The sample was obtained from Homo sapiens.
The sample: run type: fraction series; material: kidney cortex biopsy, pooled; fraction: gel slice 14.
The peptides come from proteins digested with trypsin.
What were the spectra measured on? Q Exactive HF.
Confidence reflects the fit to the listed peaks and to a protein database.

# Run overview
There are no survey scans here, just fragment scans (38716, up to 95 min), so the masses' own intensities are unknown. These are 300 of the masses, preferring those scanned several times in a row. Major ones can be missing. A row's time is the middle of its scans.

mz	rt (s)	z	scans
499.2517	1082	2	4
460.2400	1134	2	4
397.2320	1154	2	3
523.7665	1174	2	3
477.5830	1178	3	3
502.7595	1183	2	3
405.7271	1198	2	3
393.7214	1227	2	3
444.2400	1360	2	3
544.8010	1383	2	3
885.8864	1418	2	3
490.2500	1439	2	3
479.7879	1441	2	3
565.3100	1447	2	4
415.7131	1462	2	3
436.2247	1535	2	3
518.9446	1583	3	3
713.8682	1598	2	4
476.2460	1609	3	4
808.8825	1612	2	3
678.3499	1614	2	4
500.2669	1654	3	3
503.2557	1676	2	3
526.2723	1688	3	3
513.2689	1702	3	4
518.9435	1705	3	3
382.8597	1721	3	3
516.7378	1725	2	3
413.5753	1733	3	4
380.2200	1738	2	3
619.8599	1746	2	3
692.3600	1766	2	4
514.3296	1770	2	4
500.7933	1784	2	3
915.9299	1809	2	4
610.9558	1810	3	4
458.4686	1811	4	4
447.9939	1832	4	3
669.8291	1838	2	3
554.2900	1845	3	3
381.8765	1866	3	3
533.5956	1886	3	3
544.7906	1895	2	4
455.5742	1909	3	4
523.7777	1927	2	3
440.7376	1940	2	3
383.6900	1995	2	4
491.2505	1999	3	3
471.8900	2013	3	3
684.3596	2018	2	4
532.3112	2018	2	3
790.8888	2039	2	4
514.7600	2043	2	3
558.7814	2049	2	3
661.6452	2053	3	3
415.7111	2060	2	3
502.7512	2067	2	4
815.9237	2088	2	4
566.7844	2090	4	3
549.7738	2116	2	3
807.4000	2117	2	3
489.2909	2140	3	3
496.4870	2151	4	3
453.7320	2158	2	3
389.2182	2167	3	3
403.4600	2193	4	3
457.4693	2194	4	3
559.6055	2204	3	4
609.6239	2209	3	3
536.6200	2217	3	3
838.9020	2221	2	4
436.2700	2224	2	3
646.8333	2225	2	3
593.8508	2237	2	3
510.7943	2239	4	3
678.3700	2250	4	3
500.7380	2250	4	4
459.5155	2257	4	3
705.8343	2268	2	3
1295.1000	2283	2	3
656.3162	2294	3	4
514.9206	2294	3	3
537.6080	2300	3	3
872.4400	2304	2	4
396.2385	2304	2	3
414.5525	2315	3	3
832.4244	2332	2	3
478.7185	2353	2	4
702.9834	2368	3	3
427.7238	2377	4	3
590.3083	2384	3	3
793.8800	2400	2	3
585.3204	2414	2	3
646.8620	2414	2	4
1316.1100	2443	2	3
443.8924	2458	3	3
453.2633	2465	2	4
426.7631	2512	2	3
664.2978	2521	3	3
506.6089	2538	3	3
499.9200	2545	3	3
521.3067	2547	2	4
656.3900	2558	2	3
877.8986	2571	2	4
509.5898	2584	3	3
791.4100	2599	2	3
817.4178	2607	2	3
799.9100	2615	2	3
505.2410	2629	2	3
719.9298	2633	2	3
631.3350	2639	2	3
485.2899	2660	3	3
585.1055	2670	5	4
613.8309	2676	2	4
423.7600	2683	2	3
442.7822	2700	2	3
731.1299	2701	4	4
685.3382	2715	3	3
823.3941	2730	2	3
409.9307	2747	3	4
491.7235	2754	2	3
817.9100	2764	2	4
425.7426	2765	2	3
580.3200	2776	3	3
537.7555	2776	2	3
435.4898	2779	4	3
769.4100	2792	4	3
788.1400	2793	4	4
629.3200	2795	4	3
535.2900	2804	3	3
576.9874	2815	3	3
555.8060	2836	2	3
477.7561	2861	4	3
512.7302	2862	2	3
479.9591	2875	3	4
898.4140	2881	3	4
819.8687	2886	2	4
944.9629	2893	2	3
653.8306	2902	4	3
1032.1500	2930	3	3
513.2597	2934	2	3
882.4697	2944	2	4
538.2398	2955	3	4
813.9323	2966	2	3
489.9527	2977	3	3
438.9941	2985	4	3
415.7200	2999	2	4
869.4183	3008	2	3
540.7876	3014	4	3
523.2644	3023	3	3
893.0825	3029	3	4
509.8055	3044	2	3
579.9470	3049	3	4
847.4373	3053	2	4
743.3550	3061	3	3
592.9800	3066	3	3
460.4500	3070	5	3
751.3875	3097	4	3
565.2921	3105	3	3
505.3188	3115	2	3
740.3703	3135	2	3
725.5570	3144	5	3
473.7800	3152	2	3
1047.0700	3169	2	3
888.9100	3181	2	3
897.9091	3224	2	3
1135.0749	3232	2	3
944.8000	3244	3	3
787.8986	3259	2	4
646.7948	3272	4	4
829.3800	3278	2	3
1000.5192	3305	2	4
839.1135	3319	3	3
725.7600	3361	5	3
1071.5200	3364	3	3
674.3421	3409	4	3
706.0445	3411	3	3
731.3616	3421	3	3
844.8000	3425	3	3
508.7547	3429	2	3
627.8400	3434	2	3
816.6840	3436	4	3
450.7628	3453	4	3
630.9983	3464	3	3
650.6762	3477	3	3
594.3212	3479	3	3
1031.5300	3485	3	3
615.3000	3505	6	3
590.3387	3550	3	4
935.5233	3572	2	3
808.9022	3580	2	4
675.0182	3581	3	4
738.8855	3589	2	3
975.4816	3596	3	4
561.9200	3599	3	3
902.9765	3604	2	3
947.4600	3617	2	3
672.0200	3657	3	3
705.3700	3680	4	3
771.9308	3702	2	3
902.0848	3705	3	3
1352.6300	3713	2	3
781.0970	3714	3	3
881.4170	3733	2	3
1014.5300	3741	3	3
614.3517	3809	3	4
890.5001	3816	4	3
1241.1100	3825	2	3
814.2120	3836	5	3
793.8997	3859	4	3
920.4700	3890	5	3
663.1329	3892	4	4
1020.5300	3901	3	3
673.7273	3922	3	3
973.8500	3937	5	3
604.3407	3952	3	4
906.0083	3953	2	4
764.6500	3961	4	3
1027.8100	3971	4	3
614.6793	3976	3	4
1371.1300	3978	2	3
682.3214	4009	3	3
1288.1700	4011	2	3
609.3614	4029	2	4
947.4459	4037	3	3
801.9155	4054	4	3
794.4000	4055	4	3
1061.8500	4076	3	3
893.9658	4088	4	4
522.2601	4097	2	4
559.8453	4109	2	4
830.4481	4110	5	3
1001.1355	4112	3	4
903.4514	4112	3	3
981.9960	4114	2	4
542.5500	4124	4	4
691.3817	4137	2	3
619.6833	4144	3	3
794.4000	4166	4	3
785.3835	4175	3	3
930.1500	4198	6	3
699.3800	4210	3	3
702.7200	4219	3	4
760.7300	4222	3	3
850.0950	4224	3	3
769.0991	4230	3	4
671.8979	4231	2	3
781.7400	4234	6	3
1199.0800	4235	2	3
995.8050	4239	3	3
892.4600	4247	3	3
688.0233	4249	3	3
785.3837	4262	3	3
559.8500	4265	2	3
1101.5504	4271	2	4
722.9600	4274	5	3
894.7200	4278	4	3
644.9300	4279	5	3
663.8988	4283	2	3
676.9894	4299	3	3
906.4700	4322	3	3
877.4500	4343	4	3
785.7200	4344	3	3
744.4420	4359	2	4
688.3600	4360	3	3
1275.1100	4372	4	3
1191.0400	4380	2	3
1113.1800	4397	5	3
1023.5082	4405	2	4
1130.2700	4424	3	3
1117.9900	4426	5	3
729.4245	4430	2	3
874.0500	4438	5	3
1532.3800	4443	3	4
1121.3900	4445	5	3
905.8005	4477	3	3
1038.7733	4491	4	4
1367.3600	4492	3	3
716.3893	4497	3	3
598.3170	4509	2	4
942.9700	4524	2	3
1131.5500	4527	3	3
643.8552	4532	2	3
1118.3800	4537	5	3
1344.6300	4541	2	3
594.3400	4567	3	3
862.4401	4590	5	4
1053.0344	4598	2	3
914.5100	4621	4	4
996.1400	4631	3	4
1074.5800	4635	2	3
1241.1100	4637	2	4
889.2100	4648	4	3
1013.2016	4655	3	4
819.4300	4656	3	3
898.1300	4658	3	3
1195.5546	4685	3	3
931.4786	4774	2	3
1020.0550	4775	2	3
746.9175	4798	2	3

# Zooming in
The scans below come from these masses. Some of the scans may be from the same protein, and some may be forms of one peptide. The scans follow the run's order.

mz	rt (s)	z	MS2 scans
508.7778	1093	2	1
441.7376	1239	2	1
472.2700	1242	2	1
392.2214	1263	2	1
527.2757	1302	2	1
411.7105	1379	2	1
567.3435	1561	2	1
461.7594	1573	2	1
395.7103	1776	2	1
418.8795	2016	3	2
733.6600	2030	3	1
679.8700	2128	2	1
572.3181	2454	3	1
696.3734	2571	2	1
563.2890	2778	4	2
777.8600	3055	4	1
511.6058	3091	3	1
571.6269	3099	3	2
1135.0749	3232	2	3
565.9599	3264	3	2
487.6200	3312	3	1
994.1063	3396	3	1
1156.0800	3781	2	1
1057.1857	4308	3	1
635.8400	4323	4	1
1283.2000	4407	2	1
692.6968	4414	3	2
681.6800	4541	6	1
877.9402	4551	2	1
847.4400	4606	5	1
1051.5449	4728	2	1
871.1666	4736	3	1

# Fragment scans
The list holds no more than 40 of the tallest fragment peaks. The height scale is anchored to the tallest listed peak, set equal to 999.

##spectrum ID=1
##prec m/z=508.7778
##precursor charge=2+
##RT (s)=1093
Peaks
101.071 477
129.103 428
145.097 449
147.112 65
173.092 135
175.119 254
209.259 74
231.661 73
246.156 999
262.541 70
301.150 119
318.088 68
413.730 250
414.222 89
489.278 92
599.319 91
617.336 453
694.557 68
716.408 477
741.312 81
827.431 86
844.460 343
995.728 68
Peak annotations:
ion	m/z
y1 +R	175.119
y2 +A	246.156
y4 +KD	489.278
y5 +Q	617.336
y6 +V	716.408
y7 +Q	844.460
b2 +TA	173.092
b3 +Q	301.150
y5-H2O	599.319
y7-NH3	827.431
y7-H2O 2+	413.730
y7-NH3 2+	414.222
a2	145.097
imm(Q)	101.071
Best match: TAQVQKDAR
Assignment confidence: very strong, 99%
From: Flotillin-1 (FLOT1, O75955)

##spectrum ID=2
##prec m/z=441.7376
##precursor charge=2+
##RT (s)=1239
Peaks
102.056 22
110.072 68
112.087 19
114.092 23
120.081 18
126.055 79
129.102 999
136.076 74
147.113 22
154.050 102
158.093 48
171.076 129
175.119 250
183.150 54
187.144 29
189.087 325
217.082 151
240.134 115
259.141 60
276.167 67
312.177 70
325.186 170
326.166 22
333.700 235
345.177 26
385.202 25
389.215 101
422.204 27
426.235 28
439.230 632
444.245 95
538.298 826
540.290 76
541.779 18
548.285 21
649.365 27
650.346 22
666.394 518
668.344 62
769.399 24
Peak annotations:
ion	m/z
y1 +R	175.119
y2 +T	276.167
y3 +Y	439.230
y4 +V	538.298
y5 +K	666.394
y5 2+	333.700
b2 +SE	217.082
b3 +K	345.177
b4 +V	444.245
y1-NH3	158.093
y2-NH3	259.141
y3-NH3	422.204
y5-NH3	649.365
y5-NH3 2+	325.186
y6-H2O 2+	389.215
b4-H2O	426.235
a2	189.087
imm(E)	102.056
imm(R-NH3)	112.087
imm(Y)	136.076
Best match: SEKVYTR
Assignment confidence: very strong, 99%
From: Flotillin-1 (FLOT1, O75955)

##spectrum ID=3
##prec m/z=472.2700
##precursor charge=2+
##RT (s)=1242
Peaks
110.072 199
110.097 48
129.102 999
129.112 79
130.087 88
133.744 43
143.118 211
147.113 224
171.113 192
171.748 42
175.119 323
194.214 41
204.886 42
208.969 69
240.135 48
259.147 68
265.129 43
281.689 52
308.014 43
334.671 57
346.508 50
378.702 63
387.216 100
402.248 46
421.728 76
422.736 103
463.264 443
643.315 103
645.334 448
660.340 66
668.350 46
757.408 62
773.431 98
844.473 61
Peak annotations:
ion	m/z
y1 +R	175.119
y3 +LN	402.248
y5 +NE	645.334
y6 +K	773.431
y6 2+	387.216
y7 +A	844.473
y7 2+	422.736
b2 +VA	171.113
y6-NH3 2+	378.702
a2	143.118
precursor-H2O 2+	463.264
imm(R)	129.112
Best match: VAKNELNR
Assignment confidence: very strong, 98%
From: Ribosome biogenesis regulatory protein homolog (RRS1, Q15050)

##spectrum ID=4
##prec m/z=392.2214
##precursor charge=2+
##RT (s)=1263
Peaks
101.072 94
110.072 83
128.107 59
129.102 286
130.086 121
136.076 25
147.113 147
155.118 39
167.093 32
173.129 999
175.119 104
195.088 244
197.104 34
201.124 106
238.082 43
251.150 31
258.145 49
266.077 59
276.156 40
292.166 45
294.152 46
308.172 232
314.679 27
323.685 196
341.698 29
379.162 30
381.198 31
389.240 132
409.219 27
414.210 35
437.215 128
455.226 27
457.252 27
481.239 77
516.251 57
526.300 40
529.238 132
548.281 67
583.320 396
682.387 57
Peak annotations:
ion	m/z
y1 +K	147.113
y2 +E	276.156
y3 +L	389.240
y4 +H	526.300
y5 +G	583.320
y5 2+	292.166
y6 +V	682.387
y6 2+	341.698
b2 +TV	201.124
b3 +G	258.145
y1-H2O	129.102
y1-NH3	130.086
a2	173.129
internal GH-CO	167.093
internal GH	195.088
internal HL	251.150
internal GHL	308.172
internal GHLE	437.215
imm(H)	110.072
Best match: TVGHLEK
Assignment confidence: very strong, 99%
From: Galactocerebrosidase (GALC, P54803)

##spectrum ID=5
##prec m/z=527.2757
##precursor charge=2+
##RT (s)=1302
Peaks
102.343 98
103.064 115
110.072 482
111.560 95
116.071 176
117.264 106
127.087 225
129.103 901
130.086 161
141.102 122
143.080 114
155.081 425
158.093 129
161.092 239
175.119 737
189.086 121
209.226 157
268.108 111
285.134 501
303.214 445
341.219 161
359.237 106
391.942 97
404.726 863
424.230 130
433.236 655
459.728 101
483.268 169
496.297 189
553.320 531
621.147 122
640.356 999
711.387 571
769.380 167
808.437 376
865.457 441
Peak annotations:
ion	m/z
y1 +R	175.119
y3 +AL	359.237
y4 +H	496.297
y5 +G	553.320
y6 +S	640.356
y7 +A	711.387
y8 +P	808.437
y8 2+	404.726
y9 +G	865.457
y9 2+	433.236
b2 +TS	189.086
y1-NH3	158.093
y9-H2O 2+	424.230
a2	161.092
internal GP-CO	127.087
internal GP	155.081
imm(H)	110.072
Best match: TSGPASGHALR
Assignment confidence: very strong, 99%
From: 5-taurinomethyluridine-[tRNA] synthase subunit GTPB3, mitochondrial (GTPBP3, Q969Y2)

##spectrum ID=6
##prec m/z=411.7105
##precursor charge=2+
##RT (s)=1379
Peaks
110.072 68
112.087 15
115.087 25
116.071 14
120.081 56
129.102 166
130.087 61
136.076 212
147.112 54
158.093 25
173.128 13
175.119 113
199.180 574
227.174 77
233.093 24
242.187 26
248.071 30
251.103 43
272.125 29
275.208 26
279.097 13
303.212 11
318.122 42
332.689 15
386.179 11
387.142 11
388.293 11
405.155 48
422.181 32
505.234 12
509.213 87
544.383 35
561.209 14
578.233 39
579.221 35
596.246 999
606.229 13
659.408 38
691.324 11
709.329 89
Peak annotations:
ion	m/z
y1 +R	175.119
y3 +SC[Carbamidomethyl]	422.181
y4 +S	509.213
y5 +S	596.246
y6 +I	709.329
b2 +LI	227.174
y1-NH3	158.093
y2-NH3	318.122
y3-NH3	405.155
y5-H2O	578.233
y5-NH3	579.221
y6-H2O	691.324
a2	199.180
internal SC[Carbamidomethyl]	248.071
imm(R-NH3)	112.087
Best match: LISSSC[Carbamidomethyl]R
Assignment confidence: very strong, 99%
From: 5-phosphohydroxy-L-lysine phospho-lyase (PHYKPL, Q8IUZ5)

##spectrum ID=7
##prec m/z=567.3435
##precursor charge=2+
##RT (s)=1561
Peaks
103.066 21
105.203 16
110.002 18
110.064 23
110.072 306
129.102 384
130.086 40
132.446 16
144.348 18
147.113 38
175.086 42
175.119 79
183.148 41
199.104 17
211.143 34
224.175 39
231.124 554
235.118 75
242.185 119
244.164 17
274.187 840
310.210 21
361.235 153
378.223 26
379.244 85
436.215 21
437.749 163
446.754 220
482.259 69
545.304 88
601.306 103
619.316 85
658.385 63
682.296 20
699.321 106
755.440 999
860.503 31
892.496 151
Peak annotations:
ion	m/z
y1 +R	175.119
y2 +V	274.187
y5 +VGD	545.304
y6 +I	658.385
y7 +P	755.440
y7 2+	378.223
y8 +H	892.496
y8 2+	446.754
b2 +IK	242.185
b3 +H	379.244
b8	860.503
y8-H2O 2+	437.749
b2-H2O	224.175
b3-H2O	361.235
internal PI-CO	183.148
internal PI	211.143
internal HP	235.118
internal PIV	310.210
internal PIVGD	482.259
imm(H)	110.072
Best match: IKHPIVGDVR
Assignment confidence: very strong, 99%
From: 5-phosphohydroxy-L-lysine phospho-lyase (PHYKPL, Q8IUZ5)

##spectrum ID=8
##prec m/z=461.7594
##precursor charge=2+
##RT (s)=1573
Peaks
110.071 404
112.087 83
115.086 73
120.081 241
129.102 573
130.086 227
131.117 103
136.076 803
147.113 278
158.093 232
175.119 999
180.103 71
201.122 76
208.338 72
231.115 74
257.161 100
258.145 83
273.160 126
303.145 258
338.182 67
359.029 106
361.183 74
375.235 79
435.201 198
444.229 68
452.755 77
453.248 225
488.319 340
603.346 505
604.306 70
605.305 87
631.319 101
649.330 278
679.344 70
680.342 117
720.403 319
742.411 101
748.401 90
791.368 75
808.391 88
Peak annotations:
ion	m/z
y1 +R	175.119
y3 +TV	375.235
y4 +L	488.319
y5 +D	603.346
b3 +YRD	435.201
b5 +LT	649.330
b6 +V	748.401
y1-NH3	158.093
y2-NH3	257.161
b2-NH3	303.145
b5-H2O	631.319
a6	720.403
precursor-H2O 2+	452.755
precursor-NH3 2+	453.248
internal TV	201.122
imm(R-NH3)	112.087
imm(Y)	136.076
Best match: YRDLTVR
Assignment confidence: very strong, 99%
From: Tumor susceptibility gene 101 protein (TSG101, Q99816)

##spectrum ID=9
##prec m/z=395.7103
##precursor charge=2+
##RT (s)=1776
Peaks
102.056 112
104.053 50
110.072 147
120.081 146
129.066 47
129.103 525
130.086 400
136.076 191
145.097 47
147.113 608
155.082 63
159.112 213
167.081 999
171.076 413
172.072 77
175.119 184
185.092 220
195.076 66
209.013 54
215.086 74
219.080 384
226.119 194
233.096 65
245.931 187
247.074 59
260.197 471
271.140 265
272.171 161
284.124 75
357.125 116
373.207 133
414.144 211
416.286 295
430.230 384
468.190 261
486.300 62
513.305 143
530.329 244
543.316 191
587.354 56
Peak annotations:
ion	m/z
y1 +K	147.113
y2 +L	260.197
y4 +GV	416.286
y5 +N	530.329
y1-H2O	129.103
y1-NH3	130.086
y5-NH3	513.305
b3-H2O	357.125
b4-H2O	414.144
a1	102.056
a2	233.096
internal NGV	271.140
imm(M)	104.053
Best match: EMNGVLK
Assignment confidence: strong, 95%
From: Malonyl-CoA decarboxylase, mitochondrial (MLYCD, O95822)

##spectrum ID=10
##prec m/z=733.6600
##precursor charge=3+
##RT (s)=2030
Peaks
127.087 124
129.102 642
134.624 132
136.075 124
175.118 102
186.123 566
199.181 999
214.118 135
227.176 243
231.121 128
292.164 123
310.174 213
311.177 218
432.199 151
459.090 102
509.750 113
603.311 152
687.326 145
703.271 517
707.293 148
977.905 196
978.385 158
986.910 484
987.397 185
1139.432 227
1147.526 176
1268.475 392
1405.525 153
Peak annotations:
ion	m/z
y1 +R	175.118
y3 +PC[Carbamidomethyl]	432.199
y5 +C[Propionamide]T	707.293
y9	1139.432
y10 +E	1268.475
y11 +H	1405.525
y11 2+	703.271
y15 2+	986.910
b2 +LI	227.176
y15-H2O 2+	977.905
y15-NH3 2+	978.385
a2	199.181
internal YK	292.164
imm(Y)	136.075
Best match: LIEFYKHESC[Carbamidomethyl]GQC[Propionamide]TPC[Carbamidomethyl]R
Assignment confidence: weak, 40%
From: NADH dehydrogenase [ubiquinone] flavoprotein 1, mitochondrial (NDUFV1, P49821), if the peptide is right

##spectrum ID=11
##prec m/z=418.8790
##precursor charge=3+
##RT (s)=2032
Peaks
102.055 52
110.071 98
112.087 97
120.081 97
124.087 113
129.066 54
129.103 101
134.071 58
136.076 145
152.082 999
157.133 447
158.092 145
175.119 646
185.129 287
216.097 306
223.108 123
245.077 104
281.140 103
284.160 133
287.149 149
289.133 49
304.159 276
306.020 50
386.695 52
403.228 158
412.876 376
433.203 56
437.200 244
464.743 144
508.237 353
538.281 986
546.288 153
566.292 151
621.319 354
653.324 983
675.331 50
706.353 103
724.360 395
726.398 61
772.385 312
Peak annotations:
ion	m/z
y1 +R	175.119
y2 +E	304.159
y3 +E	433.203
y4 +L	546.288
y5 +E	675.331
y6 +P	772.385
y6 2+	386.695
y7 2+ +R	464.743
y8 2+ +F	538.281
y1-NH3	158.092
a1	152.082
precursor-H2O 3+	412.876
imm(E)	102.055
imm(H)	110.071
imm(R-NH3)	112.087
imm(F)	120.081
Best match: [Acetyl]-HFRPELEER
Assignment confidence: strong, 85%
From: NADH dehydrogenase [ubiquinone] flavoprotein 1, mitochondrial (NDUFV1, P49821)

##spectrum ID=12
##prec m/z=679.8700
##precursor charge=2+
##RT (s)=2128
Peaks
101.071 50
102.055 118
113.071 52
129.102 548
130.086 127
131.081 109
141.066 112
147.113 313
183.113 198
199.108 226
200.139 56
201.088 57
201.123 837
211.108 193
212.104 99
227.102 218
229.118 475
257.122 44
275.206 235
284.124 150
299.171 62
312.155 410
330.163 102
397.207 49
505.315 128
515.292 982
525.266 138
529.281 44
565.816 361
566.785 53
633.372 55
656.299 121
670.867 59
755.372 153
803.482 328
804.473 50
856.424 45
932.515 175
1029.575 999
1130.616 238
Peak annotations:
ion	m/z
y1 +K	147.113
y2 +K	275.206
y4 +MV	505.315
y5 +Q	633.372
y7 +GL	803.482
y8 +E	932.515
y9 +P	1029.575
y9 2+	515.292
y10 +T	1130.616
y10 2+	565.816
b2 +EV	229.118
b3 +T	330.163
y1-H2O	129.102
y1-NH3	130.086
b2-H2O	211.108
b3-H2O	312.155
a1	102.055
a2	201.123
precursor-H2O 2+	670.867
internal TP	199.108
internal PE	227.102
internal PEG	284.124
internal GLQ	299.171
internal PEGL	397.207
internal PEGLQ	525.266
imm(Q)	101.071
Best match: EVTPEGLQMVKK
Assignment confidence: very strong, 99%
From: Bifunctional phosphoribosylaminoimidazole carboxylase/phosphoribosylaminoimidazole succinocarboxamide synthetase (PAICS, P22234)

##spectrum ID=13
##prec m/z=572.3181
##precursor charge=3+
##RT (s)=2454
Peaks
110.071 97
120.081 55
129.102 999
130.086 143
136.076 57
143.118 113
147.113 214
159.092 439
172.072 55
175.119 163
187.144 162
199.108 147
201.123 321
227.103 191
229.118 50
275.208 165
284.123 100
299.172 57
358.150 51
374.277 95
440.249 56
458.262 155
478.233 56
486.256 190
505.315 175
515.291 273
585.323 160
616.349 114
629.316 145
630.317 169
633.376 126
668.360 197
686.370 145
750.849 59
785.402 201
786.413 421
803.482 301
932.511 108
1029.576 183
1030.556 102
Compared with scan 12, this peptide measures about 356.21 Da heavier. The peaks in common include that scan's y1, y2, y4, y5, y7, y8, y9 and y9 2+. Moved by the same mass: scan 12's b2 to 585.323 (b5 here), b3 to 686.370 (b6 here).
Peak annotations:
ion	m/z
y1 +K	147.113
y2 +K	275.208
y3 +V	374.277
y4 +M	505.315
y5 +Q	633.376
y7 +GL	803.482
y8 +E	932.511
y9 +P	1029.576
y9 2+	515.291
b2 +DL	229.118
b4 +KE	486.256
b5 +V	585.323
b6 +T	686.370
y1-H2O	129.102
y1-NH3	130.086
y5-NH3	616.349
b6-H2O	668.360
a2	201.123
a4	458.262
internal TP	199.108
internal PE	227.103
internal PEG	284.123
internal GLQ	299.172
Best match: DLKEVTPEGLQMVKK
Assignment confidence: very strong, 99%
From: Bifunctional phosphoribosylaminoimidazole carboxylase/phosphoribosylaminoimidazole succinocarboxamide synthetase (PAICS, P22234)

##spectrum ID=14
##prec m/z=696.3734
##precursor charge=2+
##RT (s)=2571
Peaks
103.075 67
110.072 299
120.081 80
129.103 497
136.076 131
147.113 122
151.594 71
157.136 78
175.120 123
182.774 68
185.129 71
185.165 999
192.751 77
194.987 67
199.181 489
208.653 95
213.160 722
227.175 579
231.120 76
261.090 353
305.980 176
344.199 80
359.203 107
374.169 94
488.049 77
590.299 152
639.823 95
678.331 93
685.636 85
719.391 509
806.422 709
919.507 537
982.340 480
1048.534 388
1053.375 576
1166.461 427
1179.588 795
Peak annotations:
ion	m/z
y1 +K	147.113
y6	719.391
y7 +S	806.422
y8 +L	919.507
y9 +E	1048.534
y10 +M	1179.588
y10 2+	590.299
y11 2+ +V	639.823
b2 +LV	213.160
b3 +M	344.199
y1-H2O	129.103
a2	185.165
internal ME	261.090
Best match: LVMELSGEMVRK
Assignment confidence: very strong, 99%
From: NADH dehydrogenase [ubiquinone] iron-sulfur protein 2, mitochondrial (NDUFS2, O75306)

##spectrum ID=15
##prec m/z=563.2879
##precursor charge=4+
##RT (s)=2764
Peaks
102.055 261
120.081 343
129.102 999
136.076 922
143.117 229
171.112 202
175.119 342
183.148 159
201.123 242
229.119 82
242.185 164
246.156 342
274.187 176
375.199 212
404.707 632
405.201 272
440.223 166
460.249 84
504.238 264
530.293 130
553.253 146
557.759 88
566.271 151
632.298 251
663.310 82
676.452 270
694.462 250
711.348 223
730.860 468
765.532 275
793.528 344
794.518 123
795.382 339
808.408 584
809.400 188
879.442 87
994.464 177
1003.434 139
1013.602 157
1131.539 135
Peak annotations:
ion	m/z
y1 +R	175.119
y2 +A	246.156
y3 +E	375.199
y4 +E	504.238
y5 +Q	632.298
y8 +ENQ	1003.434
y9 +K	1131.539
y9 2+	566.271
b2 +LK	242.185
y9-NH3 2+	557.759
imm(E)	102.055
imm(F)	120.081
imm(Y)	136.076
Best match: LKYPLEEFVKENQQEEAR
Assignment confidence: strong, 90%
From: 4-aminobutyrate aminotransferase, mitochondrial (ABAT, P80404)

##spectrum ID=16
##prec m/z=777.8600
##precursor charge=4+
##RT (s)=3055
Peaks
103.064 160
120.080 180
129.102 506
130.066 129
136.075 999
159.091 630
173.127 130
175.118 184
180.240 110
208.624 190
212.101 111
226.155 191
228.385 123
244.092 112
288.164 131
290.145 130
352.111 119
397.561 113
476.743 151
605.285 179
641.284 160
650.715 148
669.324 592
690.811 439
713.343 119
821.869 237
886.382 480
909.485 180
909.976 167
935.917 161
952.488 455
Peak annotations:
ion	m/z
y1 +R	175.118
y2 +D	290.145
y11 2+	641.284
y12 2+ +V	690.811
y14 2+ +FD	821.869
y15 2+ +E	886.382
y16 2+ +V	935.917
b11 2+	669.324
internal DQ	244.092
imm(F)	120.080
imm(Y)	136.075
Best match: KTQPYDVYDQVEFDVPVGSRGDC[Carbamidomethyl]YDR
Assignment confidence: strong, 90%
From: NADH dehydrogenase [ubiquinone] iron-sulfur protein 2, mitochondrial (NDUFS2, O75306)

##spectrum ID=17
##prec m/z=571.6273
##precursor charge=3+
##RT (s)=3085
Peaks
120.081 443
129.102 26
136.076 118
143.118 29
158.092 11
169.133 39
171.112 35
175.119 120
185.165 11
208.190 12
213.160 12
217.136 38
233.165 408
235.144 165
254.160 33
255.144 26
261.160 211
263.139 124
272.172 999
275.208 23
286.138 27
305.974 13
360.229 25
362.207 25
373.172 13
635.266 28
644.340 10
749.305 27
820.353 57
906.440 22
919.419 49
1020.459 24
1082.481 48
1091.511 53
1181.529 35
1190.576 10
Peak annotations:
ion	m/z
y1 +R	175.119
y2 +P	272.172
y5 +EKD	644.340
y7 +FD	906.440
y8 +N	1020.459
y9 +A	1091.511
y10 +V	1190.576
b2 +FL	261.160
b3 +V	360.229
y1-NH3	158.092
y2-H2O	254.160
y2-NH3	255.144
a2	233.165
internal VA-CO	143.118
internal VA	171.112
internal LV-CO	185.165
internal LV	213.160
internal VY-CO	235.144
internal VY	263.139
internal VYV	362.207
internal DEK	373.172
imm(F)	120.081
imm(Y)	136.076
Best match: FLVYVANFDEKDPR
Assignment confidence: very strong, 99%
From: Rab GDP dissociation inhibitor beta (GDI2, P50395)

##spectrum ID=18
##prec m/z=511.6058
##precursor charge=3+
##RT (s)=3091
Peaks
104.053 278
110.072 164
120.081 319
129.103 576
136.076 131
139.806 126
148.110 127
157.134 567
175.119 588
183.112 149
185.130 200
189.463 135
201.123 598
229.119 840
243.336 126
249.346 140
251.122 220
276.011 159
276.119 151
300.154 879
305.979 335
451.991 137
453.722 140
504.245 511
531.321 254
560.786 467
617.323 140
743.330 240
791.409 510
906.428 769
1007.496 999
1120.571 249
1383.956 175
Peak annotations:
ion	m/z
y1 +R	175.119
y4 +EKV	531.321
y6 +ME	791.409
y7 +D	906.428
y7 2+	453.722
y8 +T	1007.496
y8 2+	504.245
y9 +L	1120.571
y9 2+	560.786
y10 2+ +I	617.323
b2 +LD	229.119
b3 +A	300.154
a2	201.123
internal AI-CO	157.134
internal AI	185.130
imm(M)	104.053
Best match: LDAILTDMEEKVR
Assignment confidence: very strong, 99%
From: 5-phosphohydroxy-L-lysine phospho-lyase (PHYKPL, Q8IUZ5)

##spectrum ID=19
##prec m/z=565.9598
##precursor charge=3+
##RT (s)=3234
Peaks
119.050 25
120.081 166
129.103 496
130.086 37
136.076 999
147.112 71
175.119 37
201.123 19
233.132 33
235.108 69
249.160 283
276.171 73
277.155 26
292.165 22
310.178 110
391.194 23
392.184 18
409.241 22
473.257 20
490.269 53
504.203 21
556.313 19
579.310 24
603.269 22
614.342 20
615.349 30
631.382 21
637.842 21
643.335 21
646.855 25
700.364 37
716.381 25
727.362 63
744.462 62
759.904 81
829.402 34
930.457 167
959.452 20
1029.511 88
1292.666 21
Peak annotations:
ion	m/z
y1 +K	147.112
y2 +Y	310.178
y3 +V	409.241
y4 +F	556.313
y5 +S	643.335
y6 +G	700.364
y7 +E	829.402
y8 +T	930.457
y9 +V	1029.511
y10 2+ +K	579.310
b2 +YL	277.155
b3 +D	392.184
y1-H2O	129.103
y1-NH3	130.086
y2-H2O	292.165
a2	249.160
internal VT	201.123
internal SF	235.108
internal FK	276.171
internal DFK	391.194
imm(F)	120.081
imm(Y)	136.076
Best match: YLDFKVTEGSFVYK
Assignment confidence: very strong, 99%
From: Rab GDP dissociation inhibitor beta (GDI2, P50395)

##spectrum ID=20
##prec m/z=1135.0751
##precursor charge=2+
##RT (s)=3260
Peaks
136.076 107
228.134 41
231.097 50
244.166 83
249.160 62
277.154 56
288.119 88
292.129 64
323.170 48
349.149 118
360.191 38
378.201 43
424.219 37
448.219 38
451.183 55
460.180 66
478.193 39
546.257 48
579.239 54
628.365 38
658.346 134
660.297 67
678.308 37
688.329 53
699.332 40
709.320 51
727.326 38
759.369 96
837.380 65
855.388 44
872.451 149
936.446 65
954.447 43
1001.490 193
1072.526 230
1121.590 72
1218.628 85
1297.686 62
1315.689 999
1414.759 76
Peak annotations:
ion	m/z
y2 +PK	244.166
y6	628.365
y11	1121.590
y12 +P	1218.628
y13 +P	1315.689
y13 2+	658.346
y14 +V	1414.759
b2 +LY	277.154
b3 +T	378.201
b6 +EGY	727.326
b7 +Q	855.388
b8 +V	954.447
y13-H2O	1297.686
b3-H2O	360.191
b5-H2O	546.257
b6-H2O	709.320
b7-H2O	837.380
b8-H2O	936.446
a2	249.160
a6	699.332
internal QV	228.134
internal TE	231.097
internal TEG	288.119
internal YQ	292.129
internal PPGA	323.170
internal GYQ	349.149
internal PPGAT	424.219
internal GYQV	448.219
internal YTEG	451.183
internal EGYQ	478.193
imm(Y)	136.076
Best match: LYTEGYQVPPGATYTAIEAPK
Assignment confidence: strong, 90%
From: NADH dehydrogenase [ubiquinone] iron-sulfur protein 2, mitochondrial (NDUFS2, O75306)

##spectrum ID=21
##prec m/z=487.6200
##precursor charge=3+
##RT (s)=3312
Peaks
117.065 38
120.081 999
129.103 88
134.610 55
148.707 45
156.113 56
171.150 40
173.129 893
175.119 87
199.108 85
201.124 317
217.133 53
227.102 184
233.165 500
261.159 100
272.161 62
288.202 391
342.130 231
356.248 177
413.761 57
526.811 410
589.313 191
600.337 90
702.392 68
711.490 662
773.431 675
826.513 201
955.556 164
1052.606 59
Peak annotations:
ion	m/z
y1 +R	175.119
y6	711.490
y6 2+	356.248
y7 +D	826.513
y7 2+	413.761
y8 +E	955.556
y9 +P	1052.606
y9 2+	526.811
y10 2+ +F	600.337
b2 +LF	261.159
a2	233.165
internal PE-CO	199.108
internal PE	227.102
internal PED	342.130
imm(F)	120.081
Best match: LFFPEDPVKIVR with an M+1 precursor
Assignment confidence: very strong, 99%
From: 5-phosphohydroxy-L-lysine phospho-lyase (PHYKPL, Q8IUZ5)

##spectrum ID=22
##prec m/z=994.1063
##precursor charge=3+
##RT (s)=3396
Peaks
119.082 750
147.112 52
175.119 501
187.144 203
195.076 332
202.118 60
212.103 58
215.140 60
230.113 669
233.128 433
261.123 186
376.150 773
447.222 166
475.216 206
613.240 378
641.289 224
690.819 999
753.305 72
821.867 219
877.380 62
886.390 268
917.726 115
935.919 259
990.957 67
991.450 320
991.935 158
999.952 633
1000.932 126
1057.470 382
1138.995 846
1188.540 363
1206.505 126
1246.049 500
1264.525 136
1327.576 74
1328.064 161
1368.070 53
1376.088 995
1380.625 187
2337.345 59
Compared with scan 16, this peptide measures about 128.11 Da lighter. Recurring here: scan 16's y1, y11 2+, y12 2+, y14 2+, y15 2+ and y16 2+.
Peak annotations:
ion	m/z
y1 +R	175.119
y4 +C[Carbamidomethyl]YD	613.240
y11 2+	641.289
y12 +V	1380.625
y12 2+	690.819
y14 2+ +FD	821.867
y15 2+ +E	886.390
y16 2+ +V	935.919
y17 2+ +Q	999.952
y18 2+ +D	1057.470
y19 2+ +Y	1138.995
y20 2+ +V	1188.540
y21 2+ +D	1246.049
y22 2+ +Y	1327.576
y23 2+ +P	1376.088
b2 +TQ	230.113
y11-NH3	1264.525
y15-H2O 2+	877.380
y17-H2O 2+	990.957
y17-NH3 2+	991.450
b2-H2O	212.103
a2	202.118
internal PY-CO	233.128
internal PY	261.123
internal PYD	376.150
internal PYDV	475.216
internal PYDVYD	753.305
Best match: TQPYDVYDQVEFDVPVGSRGDC[Carbamidomethyl]YDR
Assignment confidence: very strong, 99%
From: NADH dehydrogenase [ubiquinone] iron-sulfur protein 2, mitochondrial (NDUFS2, O75306)

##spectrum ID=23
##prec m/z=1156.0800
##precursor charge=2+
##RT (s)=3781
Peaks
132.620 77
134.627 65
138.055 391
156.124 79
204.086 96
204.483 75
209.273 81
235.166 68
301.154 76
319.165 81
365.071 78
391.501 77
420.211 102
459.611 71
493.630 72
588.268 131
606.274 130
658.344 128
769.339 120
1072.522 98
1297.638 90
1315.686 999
Peak annotations:
ion	m/z
y13	1315.686
y13 2+	658.344
b2 +[Acetyl]-LY	319.165
b3 +T	420.211
b5 +EG	606.274
b6 +Y	769.339
b2-H2O	301.154
b5-H2O	588.268
Best match: [Acetyl]-LYTEGYQVPPGATYTAIEAPK
Assignment confidence: weak, 40%
From: NADH dehydrogenase [ubiquinone] iron-sulfur protein 2, mitochondrial (NDUFS2, O75306), if the peptide is right

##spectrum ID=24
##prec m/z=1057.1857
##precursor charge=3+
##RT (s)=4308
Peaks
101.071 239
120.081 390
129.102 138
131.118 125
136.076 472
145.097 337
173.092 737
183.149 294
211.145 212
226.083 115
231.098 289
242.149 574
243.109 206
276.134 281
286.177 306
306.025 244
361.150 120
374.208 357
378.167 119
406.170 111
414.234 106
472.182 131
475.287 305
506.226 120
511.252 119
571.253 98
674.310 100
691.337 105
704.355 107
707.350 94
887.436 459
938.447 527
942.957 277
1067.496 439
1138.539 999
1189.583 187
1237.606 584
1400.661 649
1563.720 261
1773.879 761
Peak annotations:
ion	m/z
y4	475.287
y6 +ND	704.355
y8 +SF	938.447
y9 +E	1067.496
y10 +A	1138.539
y11 +V	1237.606
y12 +Y	1400.661
y13 +Y	1563.720
y15 +PL	1773.879
y15 2+	887.436
y20 2+	1189.583
b2 +TA	173.092
b3 +I	286.177
b4 +Q	414.234
b6 +NY	691.337
y1-H2O	129.102
y16-NH3 2+	942.957
b5-NH3	511.252
b6-NH3	674.310
a2	145.097
internal PL-CO	183.149
internal PL	211.145
internal TE	231.098
internal IQ	242.149
internal QN	243.109
internal FQ	276.134
internal PLY	374.208
internal TEF	378.167
internal QNY	406.170
internal TEFQ	506.226
imm(Q)	101.071
imm(F)	120.081
imm(Y)	136.076
Best match: TAIQNYTVTEFQPLYYVAESFNDAKEK
Assignment confidence: very strong, 99%
From: Phenylalanine-4-hydroxylase (PAH, P00439)

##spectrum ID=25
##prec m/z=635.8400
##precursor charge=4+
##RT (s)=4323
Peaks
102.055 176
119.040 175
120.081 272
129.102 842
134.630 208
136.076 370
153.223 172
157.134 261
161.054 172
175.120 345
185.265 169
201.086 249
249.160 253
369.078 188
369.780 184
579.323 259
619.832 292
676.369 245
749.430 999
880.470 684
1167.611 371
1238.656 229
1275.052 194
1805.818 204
Peak annotations:
ion	m/z
y1 +R	175.120
y4 +FEK	579.323
y6 +GL	749.430
y7 +M	880.470
y10 +SSL	1167.611
y11 +A	1238.656
y11 2+	619.832
y12 2+ +L	676.369
a2	249.160
internal EA	201.086
imm(E)	102.055
imm(F)	120.081
imm(Y)	136.076
Best match: IYKVPSTEAEALASSLMGLFEKR
Assignment confidence: strong, 90%
From: Rab GDP dissociation inhibitor beta (GDI2, P50395)

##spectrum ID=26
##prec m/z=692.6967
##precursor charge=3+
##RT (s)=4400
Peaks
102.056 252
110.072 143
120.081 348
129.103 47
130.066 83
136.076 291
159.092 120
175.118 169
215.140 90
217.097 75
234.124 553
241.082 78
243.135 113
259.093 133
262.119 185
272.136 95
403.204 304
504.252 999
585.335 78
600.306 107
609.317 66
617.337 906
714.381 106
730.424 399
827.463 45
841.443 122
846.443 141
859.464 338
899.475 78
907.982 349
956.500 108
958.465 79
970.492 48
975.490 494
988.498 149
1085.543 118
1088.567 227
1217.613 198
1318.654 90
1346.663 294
Peak annotations:
ion	m/z
y1 +R	175.118
y3 +NN	403.204
y4 +T	504.252
y5 +L	617.337
y6 +L	730.424
y7 +E	859.464
y8 +E	988.498
y15 2+	907.982
b2 +NF	262.119
b7	846.443
b8 +E	975.490
b9 +L	1088.567
b10 +E	1217.613
b10 2+	609.317
b11 +E	1346.663
y2-NH3	272.136
y5-NH3	600.306
y7-H2O	841.443
y8-H2O	970.492
y15-NH3 2+	899.475
b8-NH3	958.465
a2	234.124
a11	1318.654
internal LT	215.140
internal EE-H2O	241.082
internal EL	243.135
internal EE	259.093
imm(E)	102.056
imm(F)	120.081
Best match: NFSLRLDELEELLTNNR
Assignment confidence: very strong, 99%
From: NADH dehydrogenase [ubiquinone] iron-sulfur protein 2, mitochondrial (NDUFS2, O75306)

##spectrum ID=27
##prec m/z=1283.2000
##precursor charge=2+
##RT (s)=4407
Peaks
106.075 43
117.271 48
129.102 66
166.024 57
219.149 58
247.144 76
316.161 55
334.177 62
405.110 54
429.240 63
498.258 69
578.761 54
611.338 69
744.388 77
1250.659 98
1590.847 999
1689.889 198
Peak annotations:
ion	m/z
y11	1250.659
y14 +PKD	1590.847
y15 +V	1689.889
b2 +FV	247.144
b3 +S	334.177
b3-H2O	316.161
b7-H2O	744.388
a2	219.149
Best match: FVSISDLLVPKDLGTESQIFISR with an M+1 precursor
Assignment confidence: weak, 60%
From: Rab GDP dissociation inhibitor beta (GDI2, P50395), if the peptide is right

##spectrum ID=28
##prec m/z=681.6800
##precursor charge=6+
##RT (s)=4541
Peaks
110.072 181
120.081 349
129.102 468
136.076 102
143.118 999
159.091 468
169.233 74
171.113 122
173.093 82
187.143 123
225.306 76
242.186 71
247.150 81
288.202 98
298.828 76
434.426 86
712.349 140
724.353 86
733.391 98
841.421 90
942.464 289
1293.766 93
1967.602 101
Peak annotations: nothing assigned
Best match: no reliable match

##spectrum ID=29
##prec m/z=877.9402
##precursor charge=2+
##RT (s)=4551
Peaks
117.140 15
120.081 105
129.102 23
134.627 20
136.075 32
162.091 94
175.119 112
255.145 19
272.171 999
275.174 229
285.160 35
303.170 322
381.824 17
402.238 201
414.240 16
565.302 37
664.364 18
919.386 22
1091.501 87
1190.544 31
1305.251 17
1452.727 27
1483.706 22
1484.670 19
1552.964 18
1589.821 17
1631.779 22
Peak annotations:
ion	m/z
y1 +R	175.119
y2 +P	272.171
y9	1091.501
b2 +[Acetyl]-FL	303.170
b3 +V	402.238
b4 +Y	565.302
b5 +V	664.364
b12	1483.706
y2-NH3	255.145
b2-H2O	285.160
a1	162.091
a2	275.174
imm(F)	120.081
imm(Y)	136.075
Best match: [Acetyl]-FLVYVANFDEKDPR
Assignment confidence: very weak, 35%
From: Rab GDP dissociation inhibitor beta (GDI2, P50395), if the peptide is right

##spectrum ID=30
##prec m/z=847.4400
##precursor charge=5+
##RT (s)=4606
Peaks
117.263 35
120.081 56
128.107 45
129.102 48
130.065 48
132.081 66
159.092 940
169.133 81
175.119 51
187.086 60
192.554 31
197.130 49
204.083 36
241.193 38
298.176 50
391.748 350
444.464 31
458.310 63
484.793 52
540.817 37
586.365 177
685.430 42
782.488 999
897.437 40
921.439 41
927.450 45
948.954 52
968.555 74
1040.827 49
Peak annotations:
ion	m/z
y1 +R	175.119
y4 +GLI	458.310
y5 +Q	586.365
y6 +V	685.430
y7 +P	782.488
y7 2+	391.748
y8 +W	968.555
y8 2+	484.793
b29 3+	1040.827
internal PV-CO	169.133
internal PV	197.130
imm(W)	159.092
Best match: GDARPAEIDSLWEISKQIEGHTIC[Carbamidomethyl]ALGDGAAWPVQGLIR with an M+3 precursor
Assignment confidence: weak, 55%
From: NADH dehydrogenase [ubiquinone] flavoprotein 1, mitochondrial (NDUFV1, P49821), if the peptide is right

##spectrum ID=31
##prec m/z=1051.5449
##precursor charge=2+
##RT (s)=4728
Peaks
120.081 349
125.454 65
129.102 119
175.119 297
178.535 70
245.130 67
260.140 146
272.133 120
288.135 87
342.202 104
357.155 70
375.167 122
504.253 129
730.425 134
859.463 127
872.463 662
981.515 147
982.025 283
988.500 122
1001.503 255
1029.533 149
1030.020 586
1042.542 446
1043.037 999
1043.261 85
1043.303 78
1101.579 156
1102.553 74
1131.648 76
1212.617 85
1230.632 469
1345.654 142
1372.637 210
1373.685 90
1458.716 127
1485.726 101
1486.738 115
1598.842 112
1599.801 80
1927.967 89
Relative to scan 26, this peptide measures about 26.01 Da heavier. The peaks in common include scan 26's y1, y4, y6, y7 and y8. Moved by the same mass: scan 26's b7 to 872.463, b8 to 1001.503.
Peak annotations:
ion	m/z
y1 +R	175.119
y4 +TNN	504.253
y6 +LL	730.425
y7 +E	859.463
y8 +E	988.500
y9 +L	1101.579
y10 +E	1230.632
y11 +D	1345.654
y16 2+	981.515
b2 +[Delta:H(2)C(2)]-NF	288.135
b3 +S	375.167
b7	872.463
b8 +E	1001.503
b13	1598.842
b16 +TNN	1927.967
y2-NH3	272.133
y10-H2O	1212.617
b3-H2O	357.155
a2	260.140
precursor-H2O 2+	1042.542
precursor-NH3 2+	1043.037
imm(F)	120.081
y16 2+ iso1	982.025
Best match: [Delta:H(2)C(2)]-NFSLRLDELEELLTNNR
Assignment confidence: strong, 90%
From: NADH dehydrogenase [ubiquinone] iron-sulfur protein 2, mitochondrial (NDUFS2, O75306)

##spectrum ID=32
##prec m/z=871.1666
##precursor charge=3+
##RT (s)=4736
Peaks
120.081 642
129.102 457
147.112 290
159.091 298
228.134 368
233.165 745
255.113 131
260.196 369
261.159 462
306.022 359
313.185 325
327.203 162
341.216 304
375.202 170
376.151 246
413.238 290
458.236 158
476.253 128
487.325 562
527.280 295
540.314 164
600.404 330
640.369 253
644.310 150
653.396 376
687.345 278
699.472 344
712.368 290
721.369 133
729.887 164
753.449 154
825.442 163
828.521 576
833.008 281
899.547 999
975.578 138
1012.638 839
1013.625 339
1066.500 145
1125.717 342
Peak annotations:
ion	m/z
y1 +K	147.112
y2 +I	260.196
y4 +NI	487.325
y5 +I	600.404
y6 +V	699.472
y7 +E	828.521
y8 +A	899.547
y9 +L	1012.638
y10 +L	1125.717
y15 2+	833.008
y18 2+ +LGD	975.578
b2 +IF	261.159
b3 +N	375.202
b4 +T	476.253
b12 2+	687.345
y1-H2O	129.102
b4-H2O	458.236
b5-H2O	644.310
a2	233.165
internal NL	228.134
internal PSK	313.185
internal VIN	327.203
internal NLL	341.216
internal LAEV	413.238
internal PSKNL	540.314
internal PSKNLL	653.396
imm(F)	120.081
imm(W)	159.091
Best match: IFNTWLGDPSKNLLLAEVINIIK
Assignment confidence: very strong, 99%
From: 4-aminobutyrate aminotransferase, mitochondrial (ABAT, P80404)

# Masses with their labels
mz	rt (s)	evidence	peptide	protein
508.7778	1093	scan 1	TAQVQKDAR	FLOT1
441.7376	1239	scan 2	SEKVYTR	FLOT1
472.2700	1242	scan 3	VAKNELNR	RRS1
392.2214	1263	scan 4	TVGHLEK	GALC
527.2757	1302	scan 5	TSGPASGHALR	GTPBP3
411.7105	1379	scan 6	LISSSC[Carbamidomethyl]R	PHYKPL
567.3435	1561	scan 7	IKHPIVGDVR	PHYKPL
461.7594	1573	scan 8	YRDLTVR	TSG101
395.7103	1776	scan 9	EMNGVLK	MLYCD
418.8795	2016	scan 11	[Acetyl]-HFRPELEER	NDUFV1
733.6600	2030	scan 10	LIEFYKHESC[Carbamidomethyl]GQC[Propionamide]TPC[Carbamidomethyl]R (only a guess)	NDUFV1, if the peptide is right
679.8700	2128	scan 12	EVTPEGLQMVKK	PAICS
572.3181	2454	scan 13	DLKEVTPEGLQMVKK	PAICS
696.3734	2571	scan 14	LVMELSGEMVRK	NDUFS2
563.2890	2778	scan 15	LKYPLEEFVKENQQEEAR	ABAT
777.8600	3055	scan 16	KTQPYDVYDQVEFDVPVGSRGDC[Carbamidomethyl]YDR	NDUFS2
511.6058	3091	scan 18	LDAILTDMEEKVR	PHYKPL
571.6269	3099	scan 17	FLVYVANFDEKDPR	GDI2
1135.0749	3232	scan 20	LYTEGYQVPPGATYTAIEAPK	NDUFS2
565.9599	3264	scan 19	YLDFKVTEGSFVYK	GDI2
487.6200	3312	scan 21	LFFPEDPVKIVR with an M+1 precursor	PHYKPL
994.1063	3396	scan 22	TQPYDVYDQVEFDVPVGSRGDC[Carbamidomethyl]YDR	NDUFS2
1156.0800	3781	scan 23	[Acetyl]-LYTEGYQVPPGATYTAIEAPK (only a guess)	NDUFS2, if the peptide is right
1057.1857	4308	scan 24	TAIQNYTVTEFQPLYYVAESFNDAKEK	PAH
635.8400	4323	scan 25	IYKVPSTEAEALASSLMGLFEKR	GDI2
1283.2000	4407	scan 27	FVSISDLLVPKDLGTESQIFISR with an M+1 precursor (uncertain)	GDI2, if the peptide is right
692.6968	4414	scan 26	NFSLRLDELEELLTNNR	NDUFS2
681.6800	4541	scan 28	no label	-
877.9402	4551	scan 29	[Acetyl]-FLVYVANFDEKDPR (only a guess)	GDI2, if the peptide is right
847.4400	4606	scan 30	GDARPAEIDSLWEISKQIEGHTIC[Carbamidomethyl]ALGDGAAWPVQGLIR with an M+3 precursor (uncertain)	NDUFV1, if the peptide is right
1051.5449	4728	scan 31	[Delta:H(2)C(2)]-NFSLRLDELEELLTNNR	NDUFS2
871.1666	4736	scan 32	IFNTWLGDPSKNLLLAEVINIIK	ABAT

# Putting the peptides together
- Scans 1 and 2: 2 peptides of Flotillin-1 (FLOT1, O75955). These scans cover residues 52-58 and 169-177 of its 427 residues.
- Scans 6, 7, 18 and 21: 4 peptides of 5-phosphohydroxy-L-lysine phospho-lyase (PHYKPL, Q8IUZ5). These scans cover residues 18-36, 352-361 and 429-441 of its 450 residues.
- Scans 12 and 13: 2 peptides of Bifunctional phosphoribosylaminoimidazole carboxylase/phosphoribosylaminoimidazole succinocarboxamide synthetase (PAICS, P22234). These scans cover residues 233-247 of its 425 residues.
- Scans 14, 16, 20, 22, 26 and 31: 5 peptides of NADH dehydrogenase [ubiquinone] iron-sulfur protein 2, mitochondrial (NDUFS2, O75306). These scans cover residues 97-108, 250-266, 304-329 and 384-404 of its 463 residues. Scan 23 may belong here too.
- Scans 15 and 32: 2 peptides of 4-aminobutyrate aminotransferase, mitochondrial (ABAT, P80404). These scans cover residues 251-268 and 378-400 of its 500 residues.
- Scans 17, 19 and 25: 3 peptides of Rab GDP dissociation inhibitor beta (GDI2, P50395). These scans cover residues 99-112, 116-138 and 143-156 of its 445 residues. Scans 27 and 29 may belong here too.